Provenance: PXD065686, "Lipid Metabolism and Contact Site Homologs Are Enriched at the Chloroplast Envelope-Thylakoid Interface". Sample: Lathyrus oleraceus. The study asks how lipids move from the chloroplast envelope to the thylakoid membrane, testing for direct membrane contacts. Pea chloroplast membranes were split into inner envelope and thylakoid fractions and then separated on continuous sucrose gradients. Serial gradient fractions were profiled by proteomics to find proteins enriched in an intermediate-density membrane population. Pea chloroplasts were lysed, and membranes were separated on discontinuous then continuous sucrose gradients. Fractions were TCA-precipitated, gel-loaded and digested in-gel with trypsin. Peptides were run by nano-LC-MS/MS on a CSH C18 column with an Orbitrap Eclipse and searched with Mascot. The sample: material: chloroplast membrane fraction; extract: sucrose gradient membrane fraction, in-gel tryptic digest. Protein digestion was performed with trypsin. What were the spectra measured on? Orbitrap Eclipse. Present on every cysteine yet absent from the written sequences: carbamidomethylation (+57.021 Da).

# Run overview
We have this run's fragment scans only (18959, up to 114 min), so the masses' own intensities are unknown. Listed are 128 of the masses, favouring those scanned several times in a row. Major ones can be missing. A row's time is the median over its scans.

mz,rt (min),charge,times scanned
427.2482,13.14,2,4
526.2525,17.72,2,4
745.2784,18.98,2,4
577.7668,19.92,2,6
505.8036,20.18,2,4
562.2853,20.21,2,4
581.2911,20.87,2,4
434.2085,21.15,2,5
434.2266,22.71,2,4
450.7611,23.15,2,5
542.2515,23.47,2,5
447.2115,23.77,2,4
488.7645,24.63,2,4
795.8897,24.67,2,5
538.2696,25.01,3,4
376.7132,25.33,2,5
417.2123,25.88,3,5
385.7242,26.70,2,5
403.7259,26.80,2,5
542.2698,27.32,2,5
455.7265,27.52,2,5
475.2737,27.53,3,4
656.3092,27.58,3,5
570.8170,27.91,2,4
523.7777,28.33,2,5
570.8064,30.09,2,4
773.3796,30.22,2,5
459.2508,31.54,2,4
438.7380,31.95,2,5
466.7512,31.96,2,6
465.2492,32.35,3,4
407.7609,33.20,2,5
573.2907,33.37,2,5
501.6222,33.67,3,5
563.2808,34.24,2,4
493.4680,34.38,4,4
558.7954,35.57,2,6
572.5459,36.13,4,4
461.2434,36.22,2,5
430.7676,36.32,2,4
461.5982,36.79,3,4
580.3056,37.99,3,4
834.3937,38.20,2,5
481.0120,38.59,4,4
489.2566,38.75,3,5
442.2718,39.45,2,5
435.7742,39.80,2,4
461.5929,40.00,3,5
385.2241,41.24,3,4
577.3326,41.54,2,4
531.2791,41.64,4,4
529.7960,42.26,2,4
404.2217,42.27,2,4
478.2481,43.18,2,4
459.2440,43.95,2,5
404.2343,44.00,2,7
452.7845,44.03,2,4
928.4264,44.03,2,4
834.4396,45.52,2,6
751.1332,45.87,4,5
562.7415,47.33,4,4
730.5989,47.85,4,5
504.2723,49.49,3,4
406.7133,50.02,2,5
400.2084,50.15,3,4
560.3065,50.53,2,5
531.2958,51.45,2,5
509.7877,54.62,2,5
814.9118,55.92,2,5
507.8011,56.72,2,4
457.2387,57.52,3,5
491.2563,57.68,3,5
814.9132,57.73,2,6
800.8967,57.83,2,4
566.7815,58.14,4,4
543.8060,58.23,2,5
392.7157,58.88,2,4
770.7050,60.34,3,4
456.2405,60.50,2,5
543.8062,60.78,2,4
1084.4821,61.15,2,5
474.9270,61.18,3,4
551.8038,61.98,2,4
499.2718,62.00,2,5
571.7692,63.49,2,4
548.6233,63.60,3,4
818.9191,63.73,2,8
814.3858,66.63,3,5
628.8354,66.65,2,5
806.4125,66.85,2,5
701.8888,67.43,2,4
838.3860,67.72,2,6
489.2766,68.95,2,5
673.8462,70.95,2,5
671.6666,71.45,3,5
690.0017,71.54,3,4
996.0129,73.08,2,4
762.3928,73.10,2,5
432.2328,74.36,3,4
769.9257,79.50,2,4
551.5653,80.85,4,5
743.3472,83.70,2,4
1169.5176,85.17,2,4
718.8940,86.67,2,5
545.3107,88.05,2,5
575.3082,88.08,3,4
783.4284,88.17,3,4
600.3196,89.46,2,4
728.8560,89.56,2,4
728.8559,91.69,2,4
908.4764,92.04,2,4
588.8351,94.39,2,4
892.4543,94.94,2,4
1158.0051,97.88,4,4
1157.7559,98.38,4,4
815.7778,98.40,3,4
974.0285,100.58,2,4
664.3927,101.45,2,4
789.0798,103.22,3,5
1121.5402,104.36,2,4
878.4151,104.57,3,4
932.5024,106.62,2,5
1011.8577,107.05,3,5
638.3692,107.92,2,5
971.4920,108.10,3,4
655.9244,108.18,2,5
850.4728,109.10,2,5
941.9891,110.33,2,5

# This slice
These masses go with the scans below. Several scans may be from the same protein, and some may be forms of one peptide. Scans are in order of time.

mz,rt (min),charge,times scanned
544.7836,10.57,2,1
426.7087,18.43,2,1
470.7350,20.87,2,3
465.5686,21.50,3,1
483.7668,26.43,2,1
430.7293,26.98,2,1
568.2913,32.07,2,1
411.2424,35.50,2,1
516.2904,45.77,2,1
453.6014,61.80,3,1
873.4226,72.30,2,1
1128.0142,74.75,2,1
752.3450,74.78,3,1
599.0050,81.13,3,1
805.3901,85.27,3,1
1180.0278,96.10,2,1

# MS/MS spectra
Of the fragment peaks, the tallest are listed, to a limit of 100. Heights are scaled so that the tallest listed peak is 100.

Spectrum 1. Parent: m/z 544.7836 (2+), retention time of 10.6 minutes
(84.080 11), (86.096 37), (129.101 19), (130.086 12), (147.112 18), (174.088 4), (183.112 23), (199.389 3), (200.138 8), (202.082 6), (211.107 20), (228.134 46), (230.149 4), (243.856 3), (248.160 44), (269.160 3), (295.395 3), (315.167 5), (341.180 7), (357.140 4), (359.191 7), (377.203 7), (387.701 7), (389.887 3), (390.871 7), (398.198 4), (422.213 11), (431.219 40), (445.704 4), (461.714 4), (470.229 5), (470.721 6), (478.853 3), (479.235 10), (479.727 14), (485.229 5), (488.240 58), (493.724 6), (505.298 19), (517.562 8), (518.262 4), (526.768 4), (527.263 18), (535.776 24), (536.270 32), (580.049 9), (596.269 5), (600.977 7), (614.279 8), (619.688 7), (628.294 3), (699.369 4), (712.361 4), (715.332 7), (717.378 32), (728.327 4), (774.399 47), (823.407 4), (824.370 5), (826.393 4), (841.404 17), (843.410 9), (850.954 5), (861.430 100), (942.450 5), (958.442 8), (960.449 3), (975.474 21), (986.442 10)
Plausible peptides:
1) LNSGPDKETK | confident
Source protein: ATP synthase subunit gamma, mitochondrial (KIW84_040333, A0A9D4X9X4)
Fragment annotation:
y1	147.11
y2	248.16
y3	377.20
y4	505.30
y6	717.38
y6(2+)	359.19
y7	774.40
y7(2+)	387.70
y8	861.43
y8(2+)	431.22
y9	975.47
y9(2+)	488.24
b2	228.13
b3	315.17
b7	712.36
b8	841.40
b9	942.45
y1-H2O	129.10
y1-NH3	130.09
y2-H2O	230.15
y6-H2O	699.37
y8-H2O(2+)	422.21
y9-NH3	958.44
y9-H2O(2+)	479.24
y9-NH3(2+)	479.73
b2-NH3	211.11
b8-NH3	824.37
a2	200.14
p-H2O(2+)	535.78
p-NH3(2+)	536.27
int(NS-CO)	174.09
int(NS)	202.08
int(PDK)	341.18
int(SGPD)	357.14
imm(K-NH3)	84.08
imm(L/I)	86.10

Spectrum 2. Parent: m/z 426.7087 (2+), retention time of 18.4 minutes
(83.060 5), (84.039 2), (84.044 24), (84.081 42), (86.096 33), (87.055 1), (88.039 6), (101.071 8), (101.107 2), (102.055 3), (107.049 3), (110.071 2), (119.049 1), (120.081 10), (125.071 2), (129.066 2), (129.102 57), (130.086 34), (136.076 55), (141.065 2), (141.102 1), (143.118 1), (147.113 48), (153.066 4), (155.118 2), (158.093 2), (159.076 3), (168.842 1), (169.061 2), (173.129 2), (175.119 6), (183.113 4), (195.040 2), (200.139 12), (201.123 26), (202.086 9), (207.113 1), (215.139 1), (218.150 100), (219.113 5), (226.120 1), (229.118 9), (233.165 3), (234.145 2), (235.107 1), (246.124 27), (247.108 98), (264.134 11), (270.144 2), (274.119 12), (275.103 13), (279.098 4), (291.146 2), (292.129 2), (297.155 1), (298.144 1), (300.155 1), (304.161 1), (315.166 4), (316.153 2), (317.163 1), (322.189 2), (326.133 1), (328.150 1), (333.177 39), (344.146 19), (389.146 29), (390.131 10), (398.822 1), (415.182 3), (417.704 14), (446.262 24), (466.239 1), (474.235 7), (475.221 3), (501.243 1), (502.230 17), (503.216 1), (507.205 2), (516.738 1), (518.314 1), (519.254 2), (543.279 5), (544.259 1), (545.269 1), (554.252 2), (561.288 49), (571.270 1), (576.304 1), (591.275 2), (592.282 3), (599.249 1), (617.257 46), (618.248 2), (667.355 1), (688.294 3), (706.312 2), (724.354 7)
Plausible peptides:
1) QYDLDAK | confident
Source protein: Uncharacterized protein (KIW84_010002, A0A9D4YP09)
Fragment annotation:
y1	147.11
y2	218.15
y3	333.18
y4	446.26
y5	561.29
y6	724.35
b2	292.13
b6	706.31
y1-H2O	129.10
y1-NH3	130.09
y2-H2O	200.14
y2-NH3	201.12
y3-H2O	315.17
y3-NH3	316.15
y5-H2O	543.28
y5-NH3	544.26
b2-H2O	274.12
b2-NH3	275.10
b3-H2O	389.15
b3-NH3	390.13
b4-H2O	502.23
b4-NH3	503.22
b5-H2O	617.26
b6-H2O	688.29
a1	101.07
a2	264.13
p-H2O(2+)	417.70
int(DL)	229.12
int(YD)	279.10
int(LDA)	300.16
int(DLD)	344.15
int(DLDA)	415.18
imm(Q-NH3)	84.04
imm(K-NH3)	84.08
imm(L/I)	86.10
imm(D)	88.04
imm(K)	101.11
imm(Y)	136.08

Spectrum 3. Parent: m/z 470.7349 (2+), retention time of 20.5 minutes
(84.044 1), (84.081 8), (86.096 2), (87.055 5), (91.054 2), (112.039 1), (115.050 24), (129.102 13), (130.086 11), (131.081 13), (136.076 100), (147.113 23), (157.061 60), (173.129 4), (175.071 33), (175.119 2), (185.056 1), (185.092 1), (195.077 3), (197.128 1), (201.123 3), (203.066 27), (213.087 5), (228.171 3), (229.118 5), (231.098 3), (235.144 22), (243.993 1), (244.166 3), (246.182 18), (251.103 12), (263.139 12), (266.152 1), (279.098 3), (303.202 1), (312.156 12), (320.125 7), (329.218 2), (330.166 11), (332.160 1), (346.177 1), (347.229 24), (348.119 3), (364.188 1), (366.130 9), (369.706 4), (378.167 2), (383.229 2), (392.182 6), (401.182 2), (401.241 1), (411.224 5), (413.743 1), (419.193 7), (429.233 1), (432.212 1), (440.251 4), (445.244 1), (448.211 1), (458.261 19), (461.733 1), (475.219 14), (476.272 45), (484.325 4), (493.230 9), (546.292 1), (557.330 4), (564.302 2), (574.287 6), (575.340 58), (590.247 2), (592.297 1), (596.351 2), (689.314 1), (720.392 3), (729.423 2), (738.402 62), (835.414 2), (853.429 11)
Plausible peptides:
1) SDYVETVK | confident
Source protein: Tocopherol cyclase (KIW84_050747, A0A9D5ACW0)
Fragment annotation:
y1	147.11
y2	246.18
y3	347.23
y4	476.27
y5	575.34
y6	738.40
y6(2+)	369.71
y7	853.43
b2	203.07
b3	366.13
y1-H2O	129.10
y1-NH3	130.09
y2-H2O	228.17
y3-H2O	329.22
y4-H2O	458.26
y5-H2O	557.33
y6-H2O	720.39
y7-H2O	835.41
b2-H2O	185.06
b3-H2O	348.12
a2	175.07
p-H2O(2+)	461.73
int(TV-CO)	173.13
int(TV)	201.12
int(ET-H2O)	213.09
int(VE)	229.12
int(ET)	231.10
int(YV-CO)	235.14
int(DY-CO)	251.10
int(YV)	263.14
int(DY)	279.10
int(VET-H2O)	312.16
int(VET)	330.17
int(DYV)	378.17
int(YVE)	392.18
int(VETV)	429.23
int(YVET)	493.23
imm(E-H2O)	84.04
imm(K-NH3)	84.08
imm(Y)	136.08

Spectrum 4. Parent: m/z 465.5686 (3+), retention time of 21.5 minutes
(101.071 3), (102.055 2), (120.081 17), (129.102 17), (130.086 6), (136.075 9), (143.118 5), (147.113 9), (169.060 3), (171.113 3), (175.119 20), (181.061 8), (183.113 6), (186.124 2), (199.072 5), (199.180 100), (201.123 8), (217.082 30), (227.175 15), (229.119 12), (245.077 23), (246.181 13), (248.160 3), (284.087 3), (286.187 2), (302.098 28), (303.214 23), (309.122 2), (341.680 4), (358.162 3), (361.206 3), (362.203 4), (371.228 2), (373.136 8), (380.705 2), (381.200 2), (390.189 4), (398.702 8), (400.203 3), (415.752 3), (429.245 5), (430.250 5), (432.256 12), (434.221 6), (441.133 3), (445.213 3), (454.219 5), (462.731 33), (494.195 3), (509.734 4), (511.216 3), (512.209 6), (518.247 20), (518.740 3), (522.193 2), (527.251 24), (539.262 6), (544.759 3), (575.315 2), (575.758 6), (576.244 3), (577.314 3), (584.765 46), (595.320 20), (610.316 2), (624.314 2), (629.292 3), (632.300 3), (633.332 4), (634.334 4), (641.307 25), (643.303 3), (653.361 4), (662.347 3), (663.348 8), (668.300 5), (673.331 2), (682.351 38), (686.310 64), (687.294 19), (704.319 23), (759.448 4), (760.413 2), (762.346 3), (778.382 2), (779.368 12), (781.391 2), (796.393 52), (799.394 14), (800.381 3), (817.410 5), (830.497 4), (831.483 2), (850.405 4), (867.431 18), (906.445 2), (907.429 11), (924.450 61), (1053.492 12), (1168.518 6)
Plausible peptides:
1) ILDEGANSYEKR | confident
Source protein: ATP-dependent Clp protease proteolytic subunit (KIW84_065795, A0A9D5AAQ2)
Fragment annotation:
y1	175.12
y2	303.21
y3	432.26
y4	595.32
y5	682.35
y5(2+)	341.68
y6	796.39
y6(2+)	398.70
y7	867.43
y7(2+)	434.22
y8	924.45
y8(2+)	462.73
y9	1053.49
y9(2+)	527.25
y10	1168.52
y10(2+)	584.77
y11(2+)	641.31
b2	227.18
b8	800.38
y2-NH3	286.19
y4-H2O	577.31
y6-H2O	778.38
y6-NH3	779.37
y6-NH3(2+)	390.19
y7-NH3	850.41
y8-H2O	906.45
y8-NH3	907.43
y8-NH3(2+)	454.22
y9-H2O(2+)	518.25
y9-NH3(2+)	518.74
y10-H2O(2+)	575.76
y11-H2O(2+)	632.30
a2	199.18
int(LD-CO)	201.12
int(DE-CO)	217.08
int(LD)	229.12
int(DE)	245.08
int(DEG-H2O)	284.09
int(DEG)	302.10
int(LDE)	358.16
int(DEGA)	373.14
imm(E)	102.06
imm(Y)	136.08
Further peaks fit a co-eluting peptide: KSGVGFGPSNVNTK [z=3] - y1 147.11, y2 248.16, y3 362.20, b5 429.25, y5 575.32, b7 633.33, y6 662.35

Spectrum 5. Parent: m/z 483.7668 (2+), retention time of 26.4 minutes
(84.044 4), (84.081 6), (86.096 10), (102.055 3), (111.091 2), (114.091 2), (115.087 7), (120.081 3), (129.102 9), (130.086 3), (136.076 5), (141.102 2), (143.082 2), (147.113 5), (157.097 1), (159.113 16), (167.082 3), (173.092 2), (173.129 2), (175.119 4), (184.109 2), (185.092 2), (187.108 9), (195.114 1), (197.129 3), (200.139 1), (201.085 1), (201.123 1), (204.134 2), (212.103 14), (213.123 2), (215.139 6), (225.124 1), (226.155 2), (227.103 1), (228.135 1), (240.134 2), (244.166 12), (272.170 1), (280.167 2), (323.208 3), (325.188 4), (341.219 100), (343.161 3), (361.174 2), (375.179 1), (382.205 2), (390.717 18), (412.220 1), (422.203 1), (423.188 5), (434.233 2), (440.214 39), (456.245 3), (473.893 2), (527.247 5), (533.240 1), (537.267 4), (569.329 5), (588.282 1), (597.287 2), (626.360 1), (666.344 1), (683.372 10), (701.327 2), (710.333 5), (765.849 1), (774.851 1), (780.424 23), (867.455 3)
Plausible peptides:
1) VSPNIDPPK | confident
Source protein: ATP synthase subunit delta', mitochondrial (Q41000)
Fragment annotation:
y1	147.11
y2	244.17
y3	341.22
y4	456.25
y5	569.33
y6	683.37
y7	780.42
y7(2+)	390.72
y8	867.46
y8(2+)	434.23
b2	187.11
y1-H2O	129.10
y1-NH3	130.09
y2-H2O	226.16
y3-H2O	323.21
y6-NH3	666.34
y7-NH3(2+)	382.21
a2	159.11
int(SP-CO)	157.10
int(SP-H2O)	167.08
int(PN-CO)	184.11
int(SP)	185.09
int(PP)	195.11
int(NI-CO)	200.14
int(PN)	212.10
int(NI)	228.14
int(PNI)	325.19
int(NID)	343.16
int(SPNI)	412.22
int(PNID)	440.21
int(PNIDP)	537.27
imm(K-NH3)	84.08
imm(L/I)	86.10

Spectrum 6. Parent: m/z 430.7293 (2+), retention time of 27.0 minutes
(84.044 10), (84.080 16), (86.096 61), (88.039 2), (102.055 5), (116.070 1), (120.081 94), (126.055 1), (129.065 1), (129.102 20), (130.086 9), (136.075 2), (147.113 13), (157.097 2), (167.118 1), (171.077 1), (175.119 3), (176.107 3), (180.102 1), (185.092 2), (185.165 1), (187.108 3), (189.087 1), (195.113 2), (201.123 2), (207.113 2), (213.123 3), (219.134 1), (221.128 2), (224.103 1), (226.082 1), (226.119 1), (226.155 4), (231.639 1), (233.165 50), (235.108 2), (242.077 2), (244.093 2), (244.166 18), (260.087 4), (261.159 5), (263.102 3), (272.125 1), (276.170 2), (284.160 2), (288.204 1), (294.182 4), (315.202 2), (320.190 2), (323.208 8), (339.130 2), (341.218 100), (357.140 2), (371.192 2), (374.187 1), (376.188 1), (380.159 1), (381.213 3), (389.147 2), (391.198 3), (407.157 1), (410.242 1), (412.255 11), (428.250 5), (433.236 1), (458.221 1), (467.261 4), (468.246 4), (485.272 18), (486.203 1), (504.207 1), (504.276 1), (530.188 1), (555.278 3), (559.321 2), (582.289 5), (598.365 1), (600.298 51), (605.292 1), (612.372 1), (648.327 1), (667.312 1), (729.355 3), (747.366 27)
Plausible peptides:
1) LFDGSPPK | confident
Source protein: Uncharacterized protein (KIW84_010002, A0A9D4YP09)
Fragment annotation:
y1	147.11
y2	244.17
y3	341.22
y4	428.25
y5	485.27
y6	600.30
y7	747.37
y7(2+)	374.19
b2	261.16
b3	376.19
y1-H2O	129.10
y1-NH3	130.09
y2-H2O	226.16
y3-H2O	323.21
y4-H2O	410.24
y5-H2O	467.26
y5-NH3	468.25
y6-H2O	582.29
y7-H2O	729.36
a2	233.17
int(SP-CO)	157.10
int(PP-CO)	167.12
int(SP)	185.09
int(PP)	195.11
int(FD-CO)	235.11
int(DGS-H2O)	242.08
int(DGS)	260.09
int(FD)	263.10
int(DGSP)	357.14
int(FDGS)	407.16
imm(K-NH3)	84.08
imm(L/I)	86.10
imm(D)	88.04
imm(F)	120.08
Further peaks fit a co-eluting peptide: FKDVDESSSFK [z=3] - b2 276.17, y2 294.18, y3 381.21, b3 391.20, y5 555.28, b5 605.29

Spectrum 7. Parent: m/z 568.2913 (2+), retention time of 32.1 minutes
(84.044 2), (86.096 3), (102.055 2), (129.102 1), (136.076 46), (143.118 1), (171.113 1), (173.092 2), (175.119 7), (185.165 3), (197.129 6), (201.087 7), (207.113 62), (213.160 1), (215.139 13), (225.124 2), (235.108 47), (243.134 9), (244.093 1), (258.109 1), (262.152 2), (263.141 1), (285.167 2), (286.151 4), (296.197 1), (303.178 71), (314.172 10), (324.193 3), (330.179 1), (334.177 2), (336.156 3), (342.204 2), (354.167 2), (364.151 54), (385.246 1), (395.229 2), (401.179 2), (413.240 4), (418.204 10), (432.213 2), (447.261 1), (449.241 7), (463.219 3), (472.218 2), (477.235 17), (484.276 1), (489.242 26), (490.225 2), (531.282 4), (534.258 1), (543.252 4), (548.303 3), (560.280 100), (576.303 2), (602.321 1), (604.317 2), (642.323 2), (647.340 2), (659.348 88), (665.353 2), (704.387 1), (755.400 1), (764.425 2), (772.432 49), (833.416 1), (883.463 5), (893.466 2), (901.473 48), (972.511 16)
Plausible peptides:
1) YAELVAADQR | confident
Source protein: Peptidase S49 domain-containing protein (KIW84_010733, A0A9D4YPC1)
Fragment annotation:
y1	175.12
y2	303.18
y3	418.20
y4	489.24
y5	560.28
y6	659.35
y6(2+)	330.18
y7	772.43
y8	901.47
y9	972.51
b2	235.11
b3	364.15
b4	477.24
b5	576.30
b6	647.34
y2-H2O	285.17
y2-NH3	286.15
y3-NH3	401.18
y4-NH3	472.22
y5-NH3	543.25
y6-NH3	642.32
y7-NH3	755.40
y8-H2O	883.46
a2	207.11
a3	336.16
a4	449.24
int(VA-CO)	143.12
int(VA)	171.11
int(AE-CO)	173.09
int(LV-CO)	185.17
int(AE)	201.09
int(LV)	213.16
int(EL-CO)	215.14
int(EL-H2O)	225.12
int(EL)	243.13
int(DQ)	244.09
int(AAD)	258.11
int(AEL)	314.17
int(ELV-H2O)	324.19
int(ELV)	342.20
int(AELV)	413.24
imm(E-H2O)	84.04
imm(L/I)	86.10
imm(E)	102.06
imm(Y)	136.08

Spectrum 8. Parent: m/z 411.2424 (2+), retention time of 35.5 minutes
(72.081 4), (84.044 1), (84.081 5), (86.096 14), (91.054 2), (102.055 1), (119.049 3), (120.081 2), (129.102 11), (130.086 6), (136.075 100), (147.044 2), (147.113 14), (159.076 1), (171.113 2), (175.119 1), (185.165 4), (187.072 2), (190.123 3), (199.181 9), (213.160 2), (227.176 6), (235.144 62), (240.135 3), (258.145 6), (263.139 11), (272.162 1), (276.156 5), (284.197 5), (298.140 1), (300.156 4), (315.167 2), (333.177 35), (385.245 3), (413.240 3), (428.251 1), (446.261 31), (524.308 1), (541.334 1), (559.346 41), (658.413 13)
Plausible peptides:
1) YVILGEK | confident
Source protein: ATP synthase subunit gamma, mitochondrial (KIW84_040333, A0A9D4X9X4)
Fragment annotation:
y1	147.11
y2	276.16
y3	333.18
y4	446.26
y5	559.35
y6	658.41
b2	263.14
y1-H2O	129.10
y1-NH3	130.09
y2-H2O	258.15
y3-H2O	315.17
y4-H2O	428.25
y5-H2O	541.33
a2	235.14
int(GE-CO)	159.08
int(LG)	171.11
int(VI-CO)	185.17
int(GE)	187.07
int(IL-CO)	199.18
int(VI)	213.16
int(IL)	227.18
int(ILG)	284.20
int(LGE)	300.16
int(ILGE)	413.24
imm(V)	72.08
imm(E-H2O)	84.04
imm(K-NH3)	84.08
imm(L/I)	86.10
imm(E)	102.06
imm(Y)	136.08

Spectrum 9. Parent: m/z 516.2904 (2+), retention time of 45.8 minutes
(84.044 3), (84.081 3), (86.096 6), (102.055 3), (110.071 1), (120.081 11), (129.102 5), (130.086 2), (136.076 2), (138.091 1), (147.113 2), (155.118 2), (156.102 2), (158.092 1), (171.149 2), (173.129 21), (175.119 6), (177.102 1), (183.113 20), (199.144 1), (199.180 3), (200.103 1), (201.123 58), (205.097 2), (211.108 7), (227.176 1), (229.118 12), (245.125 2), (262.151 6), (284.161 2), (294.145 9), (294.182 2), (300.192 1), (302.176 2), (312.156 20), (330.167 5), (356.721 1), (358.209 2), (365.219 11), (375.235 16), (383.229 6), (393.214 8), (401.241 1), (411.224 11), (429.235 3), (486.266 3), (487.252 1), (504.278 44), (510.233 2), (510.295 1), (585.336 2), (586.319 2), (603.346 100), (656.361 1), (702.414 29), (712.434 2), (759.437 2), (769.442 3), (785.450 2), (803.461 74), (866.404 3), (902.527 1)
Plausible peptides:
1) EVTVVELSR | confident
Source protein: Peptidase S49 domain-containing protein (KIW84_010733, A0A9D4YPC1)
Fragment annotation:
y1	175.12
y2	262.15
y3	375.24
y4	504.28
y5	603.35
y5(2+)	302.18
y6	702.41
y7	803.46
y8	902.53
b2	229.12
b3	330.17
b4	429.24
y1-NH3	158.09
y2-NH3	245.13
y3-NH3	358.21
y4-H2O	486.27
y4-NH3	487.25
y5-H2O	585.34
y5-NH3	586.32
y7-H2O	785.45
b2-H2O	211.11
b3-H2O	312.16
b4-H2O	411.22
b5-H2O	510.30
a1	102.06
a2	201.12
a4	401.24
int(VV-CO)	171.15
int(VV)	199.14
int(VTV)	300.19
imm(E-H2O)	84.04
imm(L/I)	86.10

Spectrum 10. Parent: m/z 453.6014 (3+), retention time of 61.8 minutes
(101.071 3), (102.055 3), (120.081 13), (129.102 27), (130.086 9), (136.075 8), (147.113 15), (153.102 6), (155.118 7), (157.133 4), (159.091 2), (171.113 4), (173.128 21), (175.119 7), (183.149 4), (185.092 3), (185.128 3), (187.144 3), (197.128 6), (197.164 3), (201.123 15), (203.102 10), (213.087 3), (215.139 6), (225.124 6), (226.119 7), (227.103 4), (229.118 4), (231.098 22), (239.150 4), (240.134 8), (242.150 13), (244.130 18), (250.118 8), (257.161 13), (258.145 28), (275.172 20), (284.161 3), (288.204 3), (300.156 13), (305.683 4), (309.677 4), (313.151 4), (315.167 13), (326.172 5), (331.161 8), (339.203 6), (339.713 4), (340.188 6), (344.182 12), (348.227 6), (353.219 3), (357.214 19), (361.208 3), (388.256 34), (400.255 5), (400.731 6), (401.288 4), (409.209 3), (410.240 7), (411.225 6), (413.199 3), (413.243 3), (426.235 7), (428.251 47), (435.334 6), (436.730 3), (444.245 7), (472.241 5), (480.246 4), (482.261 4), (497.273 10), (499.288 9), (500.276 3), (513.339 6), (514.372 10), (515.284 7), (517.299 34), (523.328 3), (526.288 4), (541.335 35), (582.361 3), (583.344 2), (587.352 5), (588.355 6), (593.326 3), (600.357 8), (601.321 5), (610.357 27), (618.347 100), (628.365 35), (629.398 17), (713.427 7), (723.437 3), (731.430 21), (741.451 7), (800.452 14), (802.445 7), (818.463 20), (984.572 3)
Plausible peptides:
1) KDIALSLTELQK | confident
Source protein: ATP synthase subunit gamma, mitochondrial (KIW84_040333, A0A9D4X9X4)
Fragment annotation:
y1	147.11
y2	275.17
y3	388.26
y4	517.30
y5	618.35
y5(2+)	309.68
y6	731.43
y7	818.46
b2	244.13
b3	357.21
b4	428.25
b5	541.34
b6	628.37
b7	741.45
y1-H2O	129.10
y1-NH3	130.09
y2-H2O	257.16
y2-NH3	258.15
y4-H2O	499.29
y4-NH3	500.28
y5-NH3	601.32
y6-H2O	713.43
y7-H2O	800.45
y7-H2O(2+)	400.73
y9-H2O	984.57
b2-H2O	226.12
b2-NH3	227.10
b3-H2O	339.20
b3-NH3	340.19
b4-H2O	410.24
b4-NH3	411.23
b5-H2O	523.33
b6-H2O	610.36
b6-H2O(2+)	305.68
b7-H2O	723.44
b8-NH3(2+)	413.24
a4	400.26
a5	513.34
int(IA-CO)	157.13
int(LS-CO)	173.13
int(IA)	185.13
int(LT-CO)	187.14
int(LT-H2O)	197.13
int(LS)	201.12
int(TE-CO)	203.10
int(TE-H2O)	213.09
int(LT)	215.14
int(DI)	229.12
int(TE)	231.10
int(LQ)	242.15
int(DIA)	300.16
int(LTE-H2O)	326.17
int(LTE)	344.18
int(TELQ)	472.24
imm(Q)	101.07
imm(E)	102.06

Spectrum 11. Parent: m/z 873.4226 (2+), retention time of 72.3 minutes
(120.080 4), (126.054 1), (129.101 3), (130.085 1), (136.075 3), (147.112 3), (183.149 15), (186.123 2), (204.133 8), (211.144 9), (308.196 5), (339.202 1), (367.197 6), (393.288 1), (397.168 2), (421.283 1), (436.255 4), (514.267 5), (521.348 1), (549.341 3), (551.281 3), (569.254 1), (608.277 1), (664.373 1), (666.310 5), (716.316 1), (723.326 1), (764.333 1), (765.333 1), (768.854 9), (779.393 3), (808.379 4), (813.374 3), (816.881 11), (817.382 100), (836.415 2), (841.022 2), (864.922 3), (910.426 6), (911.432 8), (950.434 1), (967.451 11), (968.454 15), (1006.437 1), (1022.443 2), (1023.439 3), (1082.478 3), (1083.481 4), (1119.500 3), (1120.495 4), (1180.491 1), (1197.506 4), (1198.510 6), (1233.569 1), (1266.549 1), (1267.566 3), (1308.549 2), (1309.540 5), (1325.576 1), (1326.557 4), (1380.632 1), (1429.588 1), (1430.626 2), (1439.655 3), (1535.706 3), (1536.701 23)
Plausible peptides:
1) LPPLQDDGPPSDFYGK | confident
Source protein: RNA helicase (KIW84_030752, A0A9D4XTH6)
Fragment annotation:
y1	147.11
y2	204.13
y3	367.20
y4	514.27
y6	716.32
y7	813.37
y8	910.43
y9	967.45
y10	1082.48
y11	1197.51
y12	1325.58
y14	1535.71
y15(2+)	816.88
b2	211.14
b3	308.20
b4	421.28
b5	549.34
b6	664.37
b7	779.39
b8	836.42
y1-H2O	129.10
y1-NH3	130.09
y2-H2O	186.12
y9-NH3	950.43
y11-NH3	1180.49
y12-NH3	1308.55
y15-NH3(2+)	808.38
a2	183.15
a4	393.29
a5	521.35
p-NH3(2+)	864.92
int(PLQ)	339.20
int(PPSD)	397.17
int(PPLQ)	436.26
int(PPLQD)	551.28
int(PLQDD)	569.25
int(PPLQDD)	666.31
imm(F)	120.08
imm(Y)	136.08
y10 M+1	1083.48

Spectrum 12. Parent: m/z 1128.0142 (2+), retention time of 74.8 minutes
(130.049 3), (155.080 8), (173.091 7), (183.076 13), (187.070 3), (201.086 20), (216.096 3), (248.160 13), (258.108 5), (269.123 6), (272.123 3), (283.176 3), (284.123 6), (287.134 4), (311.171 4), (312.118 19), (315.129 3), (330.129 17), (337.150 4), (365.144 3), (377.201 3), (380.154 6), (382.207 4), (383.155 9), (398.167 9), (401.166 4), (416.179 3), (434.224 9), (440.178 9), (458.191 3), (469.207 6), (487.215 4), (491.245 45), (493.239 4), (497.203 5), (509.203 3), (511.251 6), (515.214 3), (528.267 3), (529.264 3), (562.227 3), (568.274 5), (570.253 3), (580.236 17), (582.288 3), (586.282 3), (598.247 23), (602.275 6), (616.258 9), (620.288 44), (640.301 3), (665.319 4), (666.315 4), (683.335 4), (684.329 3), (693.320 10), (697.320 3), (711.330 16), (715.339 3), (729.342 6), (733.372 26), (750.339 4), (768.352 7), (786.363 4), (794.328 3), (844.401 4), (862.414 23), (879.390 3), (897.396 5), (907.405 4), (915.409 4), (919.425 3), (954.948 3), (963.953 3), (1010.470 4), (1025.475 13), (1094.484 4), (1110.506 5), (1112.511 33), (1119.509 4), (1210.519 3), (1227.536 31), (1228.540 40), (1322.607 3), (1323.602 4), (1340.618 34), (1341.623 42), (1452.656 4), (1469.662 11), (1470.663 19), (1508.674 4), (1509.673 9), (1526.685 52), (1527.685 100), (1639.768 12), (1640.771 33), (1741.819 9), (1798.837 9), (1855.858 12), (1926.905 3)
Plausible peptides:
1) EAEAGGTLGELDSYEIEGGETK | confident
Source protein: ATP synthase subunit gamma, mitochondrial (KIW84_040333, A0A9D4X9X4)
Fragment annotation:
y2	248.16
y3	377.20
y4	434.22
y5	491.25
y6	620.29
y7	733.37
y8	862.41
y9	1025.48
y10	1112.51
y11	1227.54
y12	1340.62
y13	1469.66
y14	1526.69
y15	1639.77
b2	201.09
b3	330.13
b4	401.17
b5	458.19
b6	515.21
b7	616.26
b8	729.34
b9	786.36
b10	915.41
y6-H2O	602.28
y8-H2O	844.40
y11-NH3	1210.52
y12-H2O	1322.61
y12-NH3	1323.60
y14-H2O	1508.67
y18-NH3(2+)	919.43
y19-NH3(2+)	954.95
b2-H2O	183.08
b3-H2O	312.12
b4-H2O	383.16
b5-H2O	440.18
b6-H2O	497.20
b7-H2O	598.25
b8-H2O	711.33
b9-H2O	768.35
b10-H2O	897.40
b11-H2O	1010.47
a2	173.09
a6	487.22
p-NH3(2+)	1119.51
int(GE)	187.07
int(GGT)	216.10
int(EAG)	258.11
int(AEA)	272.12
int(AGGT)	287.13
int(EAGG)	315.13
y11 M+1	1228.54
y12 M+1	1341.62
y13 M+1	1470.66

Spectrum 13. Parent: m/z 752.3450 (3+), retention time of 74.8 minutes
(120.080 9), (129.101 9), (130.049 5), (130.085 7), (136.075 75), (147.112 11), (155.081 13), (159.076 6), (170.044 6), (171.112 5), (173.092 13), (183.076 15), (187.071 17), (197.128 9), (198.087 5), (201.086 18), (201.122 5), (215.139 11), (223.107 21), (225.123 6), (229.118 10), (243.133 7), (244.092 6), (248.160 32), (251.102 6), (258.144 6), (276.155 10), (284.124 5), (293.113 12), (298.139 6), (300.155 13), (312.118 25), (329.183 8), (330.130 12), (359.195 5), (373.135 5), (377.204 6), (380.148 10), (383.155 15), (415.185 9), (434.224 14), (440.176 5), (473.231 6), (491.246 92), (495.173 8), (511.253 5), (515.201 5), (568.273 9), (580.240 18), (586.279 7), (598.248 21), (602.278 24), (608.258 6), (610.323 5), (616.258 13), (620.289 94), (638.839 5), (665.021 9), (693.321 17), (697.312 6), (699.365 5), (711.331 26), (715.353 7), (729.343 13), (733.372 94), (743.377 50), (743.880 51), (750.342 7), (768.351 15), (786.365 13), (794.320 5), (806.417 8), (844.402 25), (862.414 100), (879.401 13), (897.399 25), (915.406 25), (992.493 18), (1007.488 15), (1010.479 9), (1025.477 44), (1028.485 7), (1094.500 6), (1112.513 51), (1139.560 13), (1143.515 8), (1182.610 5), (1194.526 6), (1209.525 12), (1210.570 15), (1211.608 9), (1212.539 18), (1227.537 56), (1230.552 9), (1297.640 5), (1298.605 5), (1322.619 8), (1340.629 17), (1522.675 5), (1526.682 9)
The same neutral mass as scan 12, in a different charge state and at about the same time. The peaks in common include that scan's y6, y7, y8, y9, y10, y11, y12 and y14.
Plausible peptides:
1) EAEAGGTLGELDSYEIEGGETK | confident
Source protein: ATP synthase subunit gamma, mitochondrial (KIW84_040333, A0A9D4X9X4)
Fragment annotation:
y1	147.11
y2	248.16
y3	377.20
y4	434.22
y5	491.25
y6	620.29
y7	733.37
y8	862.41
y9	1025.48
y10	1112.51
y11	1227.54
y12	1340.63
y14	1526.68
b2	201.09
b3	330.13
b7	616.26
b8	729.34
b9	786.37
b10	915.41
b11	1028.49
b12	1143.52
b13	1230.55
y1-H2O	129.10
y1-NH3	130.09
y3-H2O	359.20
y5-H2O	473.23
y6-H2O	602.28
y8-H2O	844.40
y10-H2O	1094.50
y11-H2O	1209.53
y12-H2O	1322.62
b2-H2O	183.08
b3-H2O	312.12
b4-H2O	383.16
b5-H2O	440.18
b7-H2O	598.25
b8-H2O	711.33
b9-H2O	768.35
b10-H2O	897.40
b11-H2O	1010.48
b13-H2O	1212.54
a2	173.09
int(GT)	159.08
int(LG)	171.11
int(GE)	187.07
int(TL-H2O)	197.13
int(LD-CO)	201.12
int(TL)	215.14
int(SY-CO)	223.11
int(EL-H2O)	225.12
int(LD)	229.12
int(EL)	243.13
int(EGG)	244.09
int(SY)	251.10
int(YE)	293.11
int(LGE)	300.16
int(GGTL)	329.18
int(EGGE)	373.14
int(GELD)	415.19
int(DSYE)	495.17
imm(Y)	136.08

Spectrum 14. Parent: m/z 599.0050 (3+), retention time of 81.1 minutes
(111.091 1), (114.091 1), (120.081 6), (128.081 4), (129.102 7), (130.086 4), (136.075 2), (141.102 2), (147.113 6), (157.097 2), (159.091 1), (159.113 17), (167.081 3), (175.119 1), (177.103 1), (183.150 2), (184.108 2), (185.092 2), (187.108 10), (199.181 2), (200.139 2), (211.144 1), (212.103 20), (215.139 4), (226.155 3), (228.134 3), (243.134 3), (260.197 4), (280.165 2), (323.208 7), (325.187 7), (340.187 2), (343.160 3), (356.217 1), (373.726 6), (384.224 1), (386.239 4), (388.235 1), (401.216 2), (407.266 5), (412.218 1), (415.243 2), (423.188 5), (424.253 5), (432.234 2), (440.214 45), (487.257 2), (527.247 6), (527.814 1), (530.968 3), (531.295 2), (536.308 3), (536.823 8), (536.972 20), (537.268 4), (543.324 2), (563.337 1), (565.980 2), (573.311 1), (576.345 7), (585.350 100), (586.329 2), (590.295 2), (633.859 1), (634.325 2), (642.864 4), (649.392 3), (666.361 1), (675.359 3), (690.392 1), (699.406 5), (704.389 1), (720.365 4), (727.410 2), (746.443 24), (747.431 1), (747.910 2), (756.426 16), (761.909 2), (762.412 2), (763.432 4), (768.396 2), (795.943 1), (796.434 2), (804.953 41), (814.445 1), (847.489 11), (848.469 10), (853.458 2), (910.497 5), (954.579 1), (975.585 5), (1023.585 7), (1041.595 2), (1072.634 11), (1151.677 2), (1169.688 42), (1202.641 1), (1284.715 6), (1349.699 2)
Against scan 5, this peptide measures about 828.47 Da heavier. Shared peaks include that scan's b2 and y1. Shifted by that mass, divided by the ion's charge: scan 5's y2 to 1072.63 (y9 here), y3 to 1169.69 (y10 here), y4 to 1284.72 (y11 here), y7(2+) to 804.95 (y14(2+) here), y8(2+) to 848.47 (y15(2+) here).
Plausible peptides:
1) VSPNIDPPKTPLEFLK | confident
Source protein: ATP synthase subunit delta', mitochondrial (Q41000)
Fragment annotation:
y1	147.11
y2	260.20
y3	407.27
y4	536.31
y5	649.39
y6	746.44
y6(2+)	373.73
y7	847.49
y7(2+)	424.25
y8	975.59
y9	1072.63
y9(2+)	536.82
y10	1169.69
y10(2+)	585.35
y11	1284.72
y11(2+)	642.86
y12(2+)	699.41
y13(2+)	756.43
y14(2+)	804.95
y14(3+)	536.97
y15(2+)	848.47
y15(3+)	565.98
b2	187.11
y1-H2O	129.10
y1-NH3	130.09
y7-H2O(2+)	415.24
y9-H2O(2+)	527.81
y10-H2O	1151.68
y10-H2O(2+)	576.35
y11-H2O(2+)	633.86
y13-NH3(2+)	747.91
y14-H2O(2+)	795.94
y14-NH3(2+)	796.43
a2	159.11
int(SP-CO)	157.10
int(SP-H2O)	167.08
int(PL-CO)	183.15
int(PN-CO)	184.11
int(SP)	185.09
int(NI-CO)	200.14
int(PL)	211.14
int(PN)	212.10
int(LE-CO)	215.14
int(PK)	226.16
int(NI)	228.13
int(LE)	243.13
int(PPK)	323.21
int(PNI)	325.19
int(PLE)	340.19
int(NID)	343.16
int(SPNI)	412.22
int(PNID)	440.21
int(PLEF)	487.26
int(PNIDP)	537.27
imm(F)	120.08

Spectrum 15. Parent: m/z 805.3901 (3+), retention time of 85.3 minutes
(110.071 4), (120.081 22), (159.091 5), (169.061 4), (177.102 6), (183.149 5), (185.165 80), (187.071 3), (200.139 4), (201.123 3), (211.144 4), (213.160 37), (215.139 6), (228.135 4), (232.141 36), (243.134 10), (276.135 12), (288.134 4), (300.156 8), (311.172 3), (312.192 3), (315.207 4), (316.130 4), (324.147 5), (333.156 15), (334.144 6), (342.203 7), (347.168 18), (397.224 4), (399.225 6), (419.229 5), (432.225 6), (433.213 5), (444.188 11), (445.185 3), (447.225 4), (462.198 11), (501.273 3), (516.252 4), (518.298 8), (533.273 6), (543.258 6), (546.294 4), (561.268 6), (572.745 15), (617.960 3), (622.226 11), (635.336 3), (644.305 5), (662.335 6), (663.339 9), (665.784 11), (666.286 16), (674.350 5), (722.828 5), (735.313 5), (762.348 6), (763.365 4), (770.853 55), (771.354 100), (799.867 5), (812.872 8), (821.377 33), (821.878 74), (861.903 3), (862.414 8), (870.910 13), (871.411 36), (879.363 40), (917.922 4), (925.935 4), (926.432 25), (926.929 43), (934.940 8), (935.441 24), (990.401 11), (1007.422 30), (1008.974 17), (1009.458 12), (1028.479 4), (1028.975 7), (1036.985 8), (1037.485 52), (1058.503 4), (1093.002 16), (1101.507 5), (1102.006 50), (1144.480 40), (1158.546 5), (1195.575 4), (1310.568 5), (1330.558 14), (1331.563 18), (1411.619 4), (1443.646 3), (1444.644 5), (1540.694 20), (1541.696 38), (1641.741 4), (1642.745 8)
Plausible peptides:
1) VLEGFQVTPLWHQGSICDDGR | confident
Source protein: Tocopherol cyclase (KIW84_050747, A0A9D5ACW0)
Fragment annotation:
y2	232.14
y3	347.17
y4	462.20
y5	622.23
y6	735.31
y8	879.36
y9	1007.42
y10	1144.48
y10(2+)	572.75
y11	1330.56
y11(2+)	665.78
y12	1443.65
y13	1540.69
y13(2+)	770.85
y14	1641.74
y14(2+)	821.38
y15(2+)	870.91
y16(2+)	934.94
y18(2+)	1036.99
y19(2+)	1101.51
b2	213.16
b3	342.20
b4	399.23
b5	546.29
b6	674.35
y4-H2O	444.19
y9-NH3	990.40
y15-H2O(2+)	861.90
y16-H2O(2+)	925.94
y16-NH3(2+)	926.43
y18-NH3(2+)	1028.48
y19-NH3(2+)	1093.00
a2	185.17
a5	518.30
int(EG-H2O)	169.06
int(PL-CO)	183.15
int(EG)	187.07
int(QV-CO)	200.14
int(VT)	201.12
int(PL)	211.14
int(LE-CO)	215.14
int(QV)	228.14
int(LE)	243.13
int(FQ)	276.14
int(LEG)	300.16
int(TPL)	312.19
int(WH)	324.15
int(GFQ)	333.16
int(PLW)	397.22
int(GFQV)	432.23
int(LEGF)	447.23
imm(H)	110.07
imm(F)	120.08
imm(W)	159.09
y11(2+) M+1	666.29
y13(2+) M+1	771.35
y16-NH3(2+) M+1	926.93
y18-NH3(2+) M+1	1028.98
y11 M+1	1331.56
y12 M+1	1444.64
y14 M+1	1642.75

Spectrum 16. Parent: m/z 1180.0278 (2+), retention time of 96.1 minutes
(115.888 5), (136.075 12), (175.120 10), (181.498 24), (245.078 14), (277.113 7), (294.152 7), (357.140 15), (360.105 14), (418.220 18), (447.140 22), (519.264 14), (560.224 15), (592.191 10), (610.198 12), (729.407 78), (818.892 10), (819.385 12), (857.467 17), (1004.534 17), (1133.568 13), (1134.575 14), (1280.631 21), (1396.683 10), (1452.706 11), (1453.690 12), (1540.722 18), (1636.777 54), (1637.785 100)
Plausible peptides:
1) ISDEDYPSGDFEFQPITGWR | confident
Source protein: Peptidase S49 domain-containing protein (KIW84_010733, A0A9D4YPC1)
Fragment annotation:
y1	175.12
y3	418.22
y4	519.26
y6	729.41
y7	857.47
y8	1004.53
y9	1133.57
y10	1280.63
y12	1452.71
y14	1636.78
y14(2+)	818.89
b5	560.22
int(DE)	245.08
int(PSGD)	357.14
int(DED)	360.11
int(SDED)	447.14
imm(Y)	136.08
y9 M+1	1134.58
y14 M+1	1637.79

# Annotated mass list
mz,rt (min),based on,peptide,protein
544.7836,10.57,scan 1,LNSGPDKETK,"ATP synthase subunit gamma, mitochondrial (A0A9D4X9X4)"
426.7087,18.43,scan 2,QYDLDAK,Uncharacterized protein (A0A9D4YP09)
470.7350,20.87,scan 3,SDYVETVK,Tocopherol cyclase (A0A9D5ACW0)
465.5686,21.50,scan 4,ILDEGANSYEKR,ATP-dependent Clp protease proteolytic subunit (A0A9D5AAQ2)
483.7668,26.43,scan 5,VSPNIDPPK,"ATP synthase subunit delta', mitochondrial (Q41000)"
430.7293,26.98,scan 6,LFDGSPPK,Uncharacterized protein (A0A9D4YP09)
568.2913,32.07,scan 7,YAELVAADQR,Peptidase S49 domain-containing protein (A0A9D4YPC1)
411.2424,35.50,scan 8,YVILGEK,"ATP synthase subunit gamma, mitochondrial (A0A9D4X9X4)"
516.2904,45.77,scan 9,EVTVVELSR,Peptidase S49 domain-containing protein (A0A9D4YPC1)
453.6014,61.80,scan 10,KDIALSLTELQK,"ATP synthase subunit gamma, mitochondrial (A0A9D4X9X4)"
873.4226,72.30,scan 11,LPPLQDDGPPSDFYGK,RNA helicase (A0A9D4XTH6)
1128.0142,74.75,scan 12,EAEAGGTLGELDSYEIEGGETK,"ATP synthase subunit gamma, mitochondrial (A0A9D4X9X4)"
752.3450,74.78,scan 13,EAEAGGTLGELDSYEIEGGETK,"ATP synthase subunit gamma, mitochondrial (A0A9D4X9X4)"
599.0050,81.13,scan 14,VSPNIDPPKTPLEFLK,"ATP synthase subunit delta', mitochondrial (Q41000)"
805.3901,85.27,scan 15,VLEGFQVTPLWHQGSICDDGR,Tocopherol cyclase (A0A9D5ACW0)
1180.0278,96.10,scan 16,ISDEDYPSGDFEFQPITGWR,Peptidase S49 domain-containing protein (A0A9D4YPC1)

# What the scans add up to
- Scans 1, 8, 10, 12 and 13: 4 peptides of ATP synthase subunit gamma, mitochondrial (KIW84_040333, A0A9D4X9X4). These scans cover residues 137-153, 164-175 and 228-249 of its 326 residues.
- Scans 2 and 6: 2 peptides of Uncharacterized protein (KIW84_010002, A0A9D4YP09). These scans cover residues 11-17 and 72-79 of its 107 residues.
- Scans 3 and 15: 2 peptides of Tocopherol cyclase (KIW84_050747, A0A9D5ACW0). These scans cover residues 199-227 of its 491 residues.
- Scans 5 and 14: 2 peptides of ATP synthase subunit delta', mitochondrial (Q41000). These scans cover residues 39-54 of its 197 residues.
- Scans 7, 9 and 16: 3 peptides of Peptidase S49 domain-containing protein (KIW84_010733, A0A9D4YPC1). These scans cover residues 90-109, 515-524 and 604-612 of its 680 residues.